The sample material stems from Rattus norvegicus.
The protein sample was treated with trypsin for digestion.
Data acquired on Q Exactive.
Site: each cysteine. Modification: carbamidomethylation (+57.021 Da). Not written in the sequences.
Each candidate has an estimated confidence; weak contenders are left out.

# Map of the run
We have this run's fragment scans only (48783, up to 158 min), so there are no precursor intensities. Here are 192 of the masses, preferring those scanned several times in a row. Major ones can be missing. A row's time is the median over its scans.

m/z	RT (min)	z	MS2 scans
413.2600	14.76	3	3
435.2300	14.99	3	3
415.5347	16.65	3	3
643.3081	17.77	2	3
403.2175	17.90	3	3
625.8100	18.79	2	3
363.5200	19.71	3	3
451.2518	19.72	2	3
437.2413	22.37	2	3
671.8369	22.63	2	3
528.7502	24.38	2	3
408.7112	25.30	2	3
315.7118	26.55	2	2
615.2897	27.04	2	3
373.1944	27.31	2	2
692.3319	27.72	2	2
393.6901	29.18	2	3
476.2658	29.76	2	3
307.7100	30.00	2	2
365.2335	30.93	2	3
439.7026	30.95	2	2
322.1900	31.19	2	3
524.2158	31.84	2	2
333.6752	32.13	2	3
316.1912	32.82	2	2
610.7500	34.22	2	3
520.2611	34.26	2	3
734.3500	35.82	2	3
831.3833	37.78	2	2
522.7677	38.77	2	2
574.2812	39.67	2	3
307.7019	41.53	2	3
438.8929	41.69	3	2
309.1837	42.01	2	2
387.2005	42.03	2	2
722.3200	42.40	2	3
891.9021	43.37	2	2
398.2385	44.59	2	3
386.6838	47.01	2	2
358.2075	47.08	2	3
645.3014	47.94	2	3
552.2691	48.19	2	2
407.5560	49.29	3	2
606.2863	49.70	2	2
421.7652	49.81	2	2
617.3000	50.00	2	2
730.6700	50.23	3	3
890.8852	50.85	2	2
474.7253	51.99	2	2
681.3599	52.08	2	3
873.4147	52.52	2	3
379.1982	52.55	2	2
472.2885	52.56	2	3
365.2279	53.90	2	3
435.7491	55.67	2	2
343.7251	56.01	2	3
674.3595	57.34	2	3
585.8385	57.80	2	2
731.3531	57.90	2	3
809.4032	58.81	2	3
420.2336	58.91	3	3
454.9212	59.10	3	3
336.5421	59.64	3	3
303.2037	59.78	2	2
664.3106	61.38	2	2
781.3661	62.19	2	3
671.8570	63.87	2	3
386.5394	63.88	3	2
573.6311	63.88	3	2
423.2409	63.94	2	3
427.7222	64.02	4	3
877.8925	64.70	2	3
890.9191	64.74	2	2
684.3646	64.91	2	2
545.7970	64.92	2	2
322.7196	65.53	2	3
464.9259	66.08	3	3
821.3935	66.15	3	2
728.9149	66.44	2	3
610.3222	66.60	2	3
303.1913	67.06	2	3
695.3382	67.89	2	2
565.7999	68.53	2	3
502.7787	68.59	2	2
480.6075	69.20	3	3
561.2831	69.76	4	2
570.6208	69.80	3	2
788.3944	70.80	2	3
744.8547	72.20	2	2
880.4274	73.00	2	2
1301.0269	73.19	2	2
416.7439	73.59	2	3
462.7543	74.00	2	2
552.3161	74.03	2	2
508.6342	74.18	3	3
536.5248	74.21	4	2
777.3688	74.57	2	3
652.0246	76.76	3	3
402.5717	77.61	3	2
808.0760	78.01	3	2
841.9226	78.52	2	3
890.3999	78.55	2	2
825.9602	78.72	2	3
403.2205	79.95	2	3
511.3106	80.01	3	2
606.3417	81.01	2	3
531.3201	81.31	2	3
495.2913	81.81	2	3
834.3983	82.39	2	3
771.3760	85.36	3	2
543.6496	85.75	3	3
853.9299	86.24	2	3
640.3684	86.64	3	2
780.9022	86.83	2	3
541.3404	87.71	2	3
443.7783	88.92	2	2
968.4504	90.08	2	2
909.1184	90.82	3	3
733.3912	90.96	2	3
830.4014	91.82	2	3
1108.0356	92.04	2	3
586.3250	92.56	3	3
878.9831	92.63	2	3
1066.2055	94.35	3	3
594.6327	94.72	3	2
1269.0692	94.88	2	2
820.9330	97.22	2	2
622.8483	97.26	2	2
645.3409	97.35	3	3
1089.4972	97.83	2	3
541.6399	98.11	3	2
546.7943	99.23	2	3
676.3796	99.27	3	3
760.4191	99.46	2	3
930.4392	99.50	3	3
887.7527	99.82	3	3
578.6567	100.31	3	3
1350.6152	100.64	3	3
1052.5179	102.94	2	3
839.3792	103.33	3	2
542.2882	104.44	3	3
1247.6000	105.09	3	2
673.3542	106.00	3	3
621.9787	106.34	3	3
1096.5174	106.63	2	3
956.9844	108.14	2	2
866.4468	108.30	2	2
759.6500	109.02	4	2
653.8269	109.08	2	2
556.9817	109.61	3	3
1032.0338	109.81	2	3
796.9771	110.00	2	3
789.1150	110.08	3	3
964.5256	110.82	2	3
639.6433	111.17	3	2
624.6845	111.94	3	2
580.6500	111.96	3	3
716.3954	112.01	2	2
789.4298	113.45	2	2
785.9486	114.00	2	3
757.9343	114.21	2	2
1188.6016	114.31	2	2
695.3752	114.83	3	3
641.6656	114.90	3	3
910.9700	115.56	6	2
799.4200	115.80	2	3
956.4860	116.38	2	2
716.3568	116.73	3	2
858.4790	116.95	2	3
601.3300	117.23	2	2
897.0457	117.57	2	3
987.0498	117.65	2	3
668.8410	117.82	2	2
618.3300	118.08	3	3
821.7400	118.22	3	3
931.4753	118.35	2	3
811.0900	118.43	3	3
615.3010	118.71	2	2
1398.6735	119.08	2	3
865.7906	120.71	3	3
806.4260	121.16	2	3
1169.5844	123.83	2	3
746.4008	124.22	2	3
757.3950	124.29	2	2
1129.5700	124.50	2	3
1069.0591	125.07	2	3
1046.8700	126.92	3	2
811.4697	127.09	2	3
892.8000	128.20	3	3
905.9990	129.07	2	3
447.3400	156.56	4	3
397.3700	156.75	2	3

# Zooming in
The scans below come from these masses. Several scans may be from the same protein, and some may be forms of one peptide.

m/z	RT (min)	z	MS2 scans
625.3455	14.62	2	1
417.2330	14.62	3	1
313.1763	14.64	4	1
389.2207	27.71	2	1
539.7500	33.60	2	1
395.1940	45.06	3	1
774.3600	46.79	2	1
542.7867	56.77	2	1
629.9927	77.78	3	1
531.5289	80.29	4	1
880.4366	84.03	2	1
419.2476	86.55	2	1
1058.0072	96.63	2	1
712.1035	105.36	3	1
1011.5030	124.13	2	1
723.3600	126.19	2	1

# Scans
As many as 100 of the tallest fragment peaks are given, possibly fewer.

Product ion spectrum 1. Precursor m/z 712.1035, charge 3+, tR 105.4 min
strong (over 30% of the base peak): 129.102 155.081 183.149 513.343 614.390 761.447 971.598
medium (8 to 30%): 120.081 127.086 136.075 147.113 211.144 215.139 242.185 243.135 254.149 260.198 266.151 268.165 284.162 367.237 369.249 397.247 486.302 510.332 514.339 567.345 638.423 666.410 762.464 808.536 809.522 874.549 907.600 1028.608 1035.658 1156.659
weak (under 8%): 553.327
Top hit: LKPSVIIGVAGAGPLFTPGVIK
Conf.: 0.99
Protein: Malic enzyme (Me2, A0A0G2K502)
Peak labels: 513.34 = y5+; 129.10 = y1-H2O+; 761.45 = y7+; 971.60 = y9+; 614.39 = y6+; 155.08 = internal-GP; 183.15 = internal-PL-CO; 1028.61 = y10+; 397.25 = internal-PSVI; 120.08 = imm. F; 284.16 = internal-PSV; 254.15 = internal-PGV; 808.54 = b8+; 874.55 = y8+; 211.14 = internal-PL; 147.11 = y1+; 486.30 = y9++; 260.20 = y2+; 242.19 = b2+; 510.33 = internal-PSVII; 907.60 = b9+; 367.24 = internal-PGVI; 127.09 = internal-GP-CO; 1156.66 = y12+; 266.15 = internal-PSV-H2O; 638.42 = b6+; 1035.66 = b11+; 268.17 = internal-GPL

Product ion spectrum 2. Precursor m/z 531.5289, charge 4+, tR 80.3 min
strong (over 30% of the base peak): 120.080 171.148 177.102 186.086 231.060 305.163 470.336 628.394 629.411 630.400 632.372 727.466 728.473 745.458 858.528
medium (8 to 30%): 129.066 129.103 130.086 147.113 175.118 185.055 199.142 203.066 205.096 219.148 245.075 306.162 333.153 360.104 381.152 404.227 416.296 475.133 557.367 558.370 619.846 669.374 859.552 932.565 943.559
Top hit: VVDDEDLVDQHLISELRK
Conf.: 0.90
Protein: Coiled-coil domain-containing protein 80 (Ccdc80, Q6QD51)
Peak labels: 171.15 = a2+; 632.37 = y5+; 745.46 = y6+; 858.53 = y7+; 360.10 = internal-DDE; 147.11 = y1+; 199.14 = b2+; 475.13 = internal-DDED; 129.10 = y1-H2O+; 381.15 = internal-DQH; 669.37 = y11++; 619.85 = y10++; 416.30 = y3+; 130.09 = y1-NH3+
Probable co-eluting peptide: GAGFVASPLLK (2+), giving 129.07 = b2+; 186.09 = b3+; 333.15 = b4+; 470.34 = y4+; 557.37 = y5+; 727.47 = y7+

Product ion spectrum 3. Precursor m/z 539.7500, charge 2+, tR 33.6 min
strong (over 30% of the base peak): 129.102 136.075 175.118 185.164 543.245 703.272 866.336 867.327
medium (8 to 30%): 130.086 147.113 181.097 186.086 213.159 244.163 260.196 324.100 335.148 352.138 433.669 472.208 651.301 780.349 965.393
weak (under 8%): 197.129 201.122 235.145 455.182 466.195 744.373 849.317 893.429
Top hit: LVYCAHCR
Conf.: 0.99
Protein: Glypican-1 (Gpc1, P35053)
Peak labels: 866.34 = y6+; 185.16 = a2+; 703.27 = y5+; 136.08 = imm. Y; 543.25 = y4+; 175.12 = y1+; 213.16 = b2+; 472.21 = y3+; 335.15 = y2+; 433.67 = y6++; 965.39 = y7+; 324.10 = internal-YC; 352.14 = y5++; 849.32 = y6-NH3+; 455.18 = y3-NH3+

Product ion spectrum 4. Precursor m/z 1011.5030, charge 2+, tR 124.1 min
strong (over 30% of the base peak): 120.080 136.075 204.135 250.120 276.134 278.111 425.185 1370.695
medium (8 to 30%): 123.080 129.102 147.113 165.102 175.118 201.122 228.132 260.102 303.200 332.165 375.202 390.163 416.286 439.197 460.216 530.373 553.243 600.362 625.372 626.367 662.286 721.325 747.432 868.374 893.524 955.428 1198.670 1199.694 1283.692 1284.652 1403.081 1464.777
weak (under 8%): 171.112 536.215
Top hit: NYFQVSPEYFSMLLVGK
Conf.: 0.99
Protein: Coiled-coil domain-containing protein 80 (Ccdc80, Q6QD51)
Peak labels: 250.12 = a2+; 120.08 = imm. F; 278.11 = b2+; 425.19 = b3+; 276.13 = internal-FQ; 136.08 = imm. Y; 1370.70 = y12+; 204.14 = y2+; 1283.69 = y11+; 129.10 = y1-H2O+; 147.11 = y1+; 303.20 = y3+; 228.13 = internal-QV; 439.20 = internal-YFQ; 390.16 = internal-PEY; 416.29 = y4+; 260.10 = b2-H2O+; 553.24 = b4+; 375.20 = internal-FQV; 747.43 = y7+; 332.17 = internal-SML; 721.33 = b6-H2O+; 536.22 = b4-NH3+

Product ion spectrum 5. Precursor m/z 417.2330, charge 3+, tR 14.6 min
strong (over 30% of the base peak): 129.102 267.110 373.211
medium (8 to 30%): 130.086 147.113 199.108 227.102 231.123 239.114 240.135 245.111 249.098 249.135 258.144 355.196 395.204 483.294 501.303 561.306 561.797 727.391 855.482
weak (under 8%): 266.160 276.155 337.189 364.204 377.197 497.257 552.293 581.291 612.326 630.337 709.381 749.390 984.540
Top hit: KHEKPEKPEK
Conf.: 0.99
Protein: Coiled-coil domain-containing protein 80 (Ccdc80, Q6QD51)
Peak labels: 129.10 = y1-H2O+; 267.11 = internal-HE; 373.21 = y3+; 727.39 = y6+; 355.20 = y3-H2O+; 227.10 = internal-PE; 147.11 = y1+; 130.09 = y1-NH3+; 561.31 = y9++; 239.11 = internal-HE-CO; 395.20 = b3+; 855.48 = y7+; 483.29 = y4-H2O+; 199.11 = internal-PE-CO; 501.30 = y4+; 249.14 = b2-NH3+; 249.10 = internal-HE-H2O; 258.14 = y2-H2O+; 749.39 = b6+; 709.38 = y6-H2O+; 377.20 = b3-H2O+; 266.16 = b2+; 276.16 = y2+; 630.34 = y5+; 552.29 = b9++; 984.54 = y8+; 612.33 = y5-H2O+; 364.20 = y6++; 581.29 = internal-PEKPE

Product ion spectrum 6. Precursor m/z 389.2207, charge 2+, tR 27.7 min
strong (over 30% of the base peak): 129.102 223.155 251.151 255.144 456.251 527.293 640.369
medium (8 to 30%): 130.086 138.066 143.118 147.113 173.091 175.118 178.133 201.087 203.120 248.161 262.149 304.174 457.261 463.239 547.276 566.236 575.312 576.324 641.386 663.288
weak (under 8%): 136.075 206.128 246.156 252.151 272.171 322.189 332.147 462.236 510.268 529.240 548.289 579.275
Top hit: HLAPSPR
Conf.: 0.99
Protein: Coiled-coil domain-containing protein 80 (Ccdc80, Q6QD51)
Peak labels: 527.29 = y5+; 223.16 = a2+; 251.15 = b2+; 640.37 = y6+; 456.25 = y4+; 255.14 = y2-NH3+; 304.17 = b3-H2O+; 175.12 = y1+; 272.17 = y2+; 510.27 = y5-NH3+; 322.19 = b3+

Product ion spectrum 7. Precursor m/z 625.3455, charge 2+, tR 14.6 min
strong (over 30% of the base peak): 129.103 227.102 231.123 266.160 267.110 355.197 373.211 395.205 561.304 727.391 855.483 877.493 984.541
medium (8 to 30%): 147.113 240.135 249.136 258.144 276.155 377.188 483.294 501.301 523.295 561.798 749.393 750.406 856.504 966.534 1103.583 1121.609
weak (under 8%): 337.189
The same neutral mass as scan 5, in a different charge state and at about the same time. The peaks in common include that scan's y1+, y2+, y3+, y4+, y6+, y7+, y8+ and y9++.
Top hit: KHEKPEKPEK
Conf.: 0.99
Protein: Coiled-coil domain-containing protein 80 (Ccdc80, Q6QD51)
Peak labels: 373.21 = y3+; 727.39 = y6+; 129.10 = y1-H2O+; 561.30 = y9++; 984.54 = y8+; 395.21 = b3+; 355.20 = y3-H2O+; 267.11 = internal-HE; 266.16 = b2+; 855.48 = y7+; 877.49 = b7+; 227.10 = internal-PE; 377.19 = b3-H2O+; 749.39 = b6+; 523.30 = b4+; 501.30 = y4+; 147.11 = y1+; 1121.61 = y9+; 483.29 = y4-H2O+; 966.53 = y8-H2O+; 276.16 = y2+; 258.14 = y2-H2O+; 1103.58 = b9+; 249.14 = b2-NH3+

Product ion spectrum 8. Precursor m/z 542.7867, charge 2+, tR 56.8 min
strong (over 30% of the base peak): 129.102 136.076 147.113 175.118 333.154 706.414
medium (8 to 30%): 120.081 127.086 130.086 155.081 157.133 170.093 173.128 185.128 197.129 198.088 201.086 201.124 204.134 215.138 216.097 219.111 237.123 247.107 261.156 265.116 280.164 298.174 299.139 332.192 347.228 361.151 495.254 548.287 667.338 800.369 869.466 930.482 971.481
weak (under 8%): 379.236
Top hit: IAEYLYANK
Conf.: 0.98
Protein: Malic enzyme (Me2, A0A0G2K502)
Peak labels: 136.08 = imm. Y; 129.10 = y1-H2O+; 147.11 = y1+; 157.13 = a2+; 185.13 = b2+; 130.09 = y1-NH3+; 495.25 = y4+; 261.16 = y2+; 332.19 = y3+; 971.48 = y8+

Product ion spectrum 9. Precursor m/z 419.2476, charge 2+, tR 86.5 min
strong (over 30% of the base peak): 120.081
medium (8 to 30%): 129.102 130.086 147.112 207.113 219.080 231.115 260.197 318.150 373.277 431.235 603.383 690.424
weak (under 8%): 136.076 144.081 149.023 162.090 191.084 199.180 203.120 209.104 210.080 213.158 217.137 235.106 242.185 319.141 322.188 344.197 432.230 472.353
Top hit: FSMVLLK
Conf.: 0.98
Protein: Coiled-coil domain-containing protein 80 (Ccdc80, Q6QD51)
Peak labels: 120.08 = imm. F; 690.42 = y6+; 318.15 = internal-SMV; 260.20 = y2+; 207.11 = a2+; 147.11 = y1+; 129.10 = y1-H2O+; 373.28 = y3+; 603.38 = y5+; 219.08 = internal-SM; 130.09 = y1-NH3+; 231.12 = internal-MV; 344.20 = internal-MVL; 472.35 = y4+; 235.11 = b2+; 203.12 = internal-MV-CO; 191.08 = internal-SM-CO; 242.19 = y2-H2O+; 213.16 = internal-VL

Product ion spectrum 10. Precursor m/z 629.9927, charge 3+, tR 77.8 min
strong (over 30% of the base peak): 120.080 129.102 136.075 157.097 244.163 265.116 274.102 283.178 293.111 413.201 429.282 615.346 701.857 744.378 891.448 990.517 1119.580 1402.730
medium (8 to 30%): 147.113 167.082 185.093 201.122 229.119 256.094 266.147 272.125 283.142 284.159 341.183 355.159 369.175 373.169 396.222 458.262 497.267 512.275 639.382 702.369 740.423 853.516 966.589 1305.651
Top hit: VGDTIPSVEVFEGEPGKK
Conf.: 0.99
Protein: Peroxiredoxin-5, mitochondrial (Prdx5, Q9R063)
Peak labels: 429.28 = y4+; 891.45 = y8+; 413.20 = internal-PSVE; 1402.73 = y13+; 274.10 = internal-GDT; 283.18 = internal-PGK; 157.10 = b2+; 701.86 = y13++; 615.35 = y6+; 129.10 = a2+; 990.52 = y9+; 1119.58 = y10+; 744.38 = y7+; 120.08 = imm. F; 355.16 = b4-H2O+; 256.09 = internal-GDT-H2O; 185.09 = internal-PS; 266.15 = internal-PSV-H2O; 512.28 = internal-PSVEV; 373.17 = b4+; 272.13 = b3+; 229.12 = internal-VE; 201.12 = internal-VE-CO; 284.16 = internal-PSV; 167.08 = internal-PS-H2O; 147.11 = y1+; 1305.65 = y12+

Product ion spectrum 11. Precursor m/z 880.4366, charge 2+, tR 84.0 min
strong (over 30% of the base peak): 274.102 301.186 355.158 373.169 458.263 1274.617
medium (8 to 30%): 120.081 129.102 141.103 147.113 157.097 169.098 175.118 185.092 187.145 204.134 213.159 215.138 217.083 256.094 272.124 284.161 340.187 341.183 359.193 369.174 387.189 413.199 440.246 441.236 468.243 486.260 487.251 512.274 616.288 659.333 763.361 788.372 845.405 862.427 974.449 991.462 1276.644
Compared with scan 10, this peptide measures about 128.10 Da lighter. Recurring here: that scan's b2+, b3+, b4+ and y1+. Shifted by that mass: that scan's y4+ to 301.19 (y3+ here), y6+ to 487.25 (y5+ here), y7+ to 616.29 (y6+ here), y8+ to 763.36 (y7+ here), y9+ to 862.43 (y8+ here).
Top hit: VGDTIPSVEVFEGEPGK
Conf.: 0.99
Protein: Peroxiredoxin-5, mitochondrial (Prdx5, Q9R063)
Peak labels: 1274.62 = y12+; 355.16 = b4-H2O+; 301.19 = y3+; 373.17 = b4+; 458.26 = a5+; 274.10 = internal-GDT; 413.20 = y4-NH3+; 974.45 = y9-NH3+; 272.12 = b3+; 256.09 = internal-GDT-H2O; 763.36 = y7+; 468.24 = b5-H2O+; 512.27 = internal-PSVEV; 387.19 = internal-GDTI; 487.25 = y5+; 129.10 = a2+; 157.10 = b2+; 187.15 = internal-TI-CO; 204.13 = y2+; 486.26 = b5+; 217.08 = internal-DT; 616.29 = y6+; 215.14 = internal-TI; 991.46 = y9+; 185.09 = internal-PS; 120.08 = imm. F; 147.11 = y1+; 284.16 = y3-NH3+; 862.43 = y8+; 845.41 = y8-NH3+

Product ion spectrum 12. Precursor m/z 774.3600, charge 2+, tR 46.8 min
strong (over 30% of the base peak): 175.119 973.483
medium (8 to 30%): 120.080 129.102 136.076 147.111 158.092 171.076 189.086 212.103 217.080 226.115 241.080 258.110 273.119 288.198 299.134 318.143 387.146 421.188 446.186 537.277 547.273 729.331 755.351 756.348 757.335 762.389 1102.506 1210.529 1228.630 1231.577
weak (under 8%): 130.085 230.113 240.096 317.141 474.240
Top hit: STQEEPNPQSFQR
Conf.: 0.90
Protein: Coiled-coil domain-containing protein 80 (Ccdc80, Q6QD51)
Peak labels: 175.12 = y1+; 973.48 = y8+; 171.08 = b2-H2O+; 120.08 = imm. F; 762.39 = y6+; 258.11 = internal-QE; 446.19 = b4+; 158.09 = y1-NH3+; 1231.58 = y10+; 212.10 = internal-PN; 189.09 = b2+; 537.28 = y4+; 299.13 = b3-H2O+; 230.11 = internal-TQ; 317.14 = b3+; 240.10 = internal-QE-H2O

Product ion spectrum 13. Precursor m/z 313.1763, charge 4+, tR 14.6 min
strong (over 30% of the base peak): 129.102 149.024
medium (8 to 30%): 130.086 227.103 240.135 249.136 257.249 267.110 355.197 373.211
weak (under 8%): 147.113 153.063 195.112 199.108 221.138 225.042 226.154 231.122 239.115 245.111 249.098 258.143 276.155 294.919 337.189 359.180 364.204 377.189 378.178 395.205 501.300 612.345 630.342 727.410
Same neutral mass as scan 7, in a different charge state and at about the same time. Recurring here: that scan's b3+, y1+, y2+, y3+ and y4+.
Top hit: KHEKPEKPEK
Conf.: 0.99
Protein: Coiled-coil domain-containing protein 80 (Ccdc80, Q6QD51)
Peak labels: 129.10 = y1-H2O+; 373.21 = y3+; 249.14 = b2-NH3+; 355.20 = y3-H2O+; 130.09 = y1-NH3+; 258.14 = y2-H2O+; 147.11 = y1+; 501.30 = y4+; 630.34 = y5+; 395.21 = b3+; 364.20 = y6++; 276.16 = y2+; 378.18 = b3-NH3+; 377.19 = b3-H2O+; 612.35 = y5-H2O+; 727.41 = y6+

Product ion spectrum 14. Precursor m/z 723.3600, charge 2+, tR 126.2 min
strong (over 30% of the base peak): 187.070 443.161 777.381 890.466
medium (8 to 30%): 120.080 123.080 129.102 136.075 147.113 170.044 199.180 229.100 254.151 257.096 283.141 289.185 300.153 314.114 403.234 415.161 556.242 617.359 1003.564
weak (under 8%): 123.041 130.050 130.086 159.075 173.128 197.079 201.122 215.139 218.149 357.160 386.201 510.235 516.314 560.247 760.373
Top hit: unassigned

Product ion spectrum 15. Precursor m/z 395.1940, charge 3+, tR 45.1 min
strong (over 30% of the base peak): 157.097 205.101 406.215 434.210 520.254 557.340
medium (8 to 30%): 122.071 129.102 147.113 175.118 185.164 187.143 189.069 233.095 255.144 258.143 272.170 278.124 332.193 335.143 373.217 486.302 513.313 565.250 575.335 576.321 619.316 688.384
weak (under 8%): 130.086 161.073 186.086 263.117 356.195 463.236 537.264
Top hit: none found

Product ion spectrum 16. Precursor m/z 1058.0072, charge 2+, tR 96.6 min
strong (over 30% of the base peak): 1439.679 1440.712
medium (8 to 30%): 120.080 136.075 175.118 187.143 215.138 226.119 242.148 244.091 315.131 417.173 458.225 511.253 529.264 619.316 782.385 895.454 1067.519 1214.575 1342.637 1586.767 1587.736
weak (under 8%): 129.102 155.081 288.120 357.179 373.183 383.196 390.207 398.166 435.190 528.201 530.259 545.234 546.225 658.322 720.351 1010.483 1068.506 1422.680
Top hit: TLQDAFPGAFGDLYTQNTR
Conf.: 0.99
Protein: Glypican-1 (Gpc1, P35053)
Peak labels: 1439.68 = y13+; 187.14 = a2+; 315.13 = internal-QDA; 895.45 = y7+; 244.09 = internal-QD; 120.08 = imm. F; 1067.52 = y9+; 1214.58 = y10+; 511.25 = b5-H2O+; 1586.77 = y14+; 136.08 = imm. Y; 215.14 = b2+; 782.39 = y6+; 529.26 = b5+; 458.23 = b4+; 226.12 = internal-PGA; 1342.64 = y12+; 175.12 = y1+; 242.15 = internal-LQ; 619.32 = y5+; 155.08 = internal-PG; 658.32 = b6-H2O+; 357.18 = internal-LQD; 720.35 = y13++; 545.23 = internal-PGAFGD; 390.21 = y3+; 1422.68 = y13-NH3+; 373.18 = y3-NH3+; 1010.48 = y8+

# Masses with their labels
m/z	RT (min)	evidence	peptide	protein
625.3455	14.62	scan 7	KHEKPEKPEK	Ccdc80
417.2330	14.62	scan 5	KHEKPEKPEK	Ccdc80
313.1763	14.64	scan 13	KHEKPEKPEK	Ccdc80
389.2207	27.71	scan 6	HLAPSPR	Ccdc80
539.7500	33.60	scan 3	LVYCAHCR	Gpc1
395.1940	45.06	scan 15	unknown	-
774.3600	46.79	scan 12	STQEEPNPQSFQR	Ccdc80
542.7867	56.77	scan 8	IAEYLYANK	Me2
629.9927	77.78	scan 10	VGDTIPSVEVFEGEPGKK	Prdx5
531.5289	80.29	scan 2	VVDDEDLVDQHLISELRK	Ccdc80
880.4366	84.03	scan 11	VGDTIPSVEVFEGEPGK	Prdx5
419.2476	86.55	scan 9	FSMVLLK	Ccdc80
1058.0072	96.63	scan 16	TLQDAFPGAFGDLYTQNTR	Gpc1
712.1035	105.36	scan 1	LKPSVIIGVAGAGPLFTPGVIK	Me2
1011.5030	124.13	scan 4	NYFQVSPEYFSMLLVGK	Ccdc80
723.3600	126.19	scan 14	unknown	-

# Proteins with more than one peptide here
- Scans 1 and 8: 2 peptides of Malic enzyme (Me2, A0A0G2K502). These scans cover residues 398-419 and 544-552 of its 598 residues.
- Scans 2, 4, 5, 6, 7, 9, 12 and 13: 6 peptides of Coiled-coil domain-containing protein 80 (Ccdc80, Q6QD51). These scans cover residues 64-76, 233-239, 538-547, 602-608, 685-702 and 854-870 of its 949 residues.
- Scans 3 and 16: 2 peptides of Glypican-1 (Gpc1, P35053). These scans cover residues 121-139 and 253-260 of its 558 residues.
- Scans 10 and 11: 2 peptides of Peroxiredoxin-5, mitochondrial (Prdx5, Q9R063). These scans cover residues 57-74 of its 213 residues.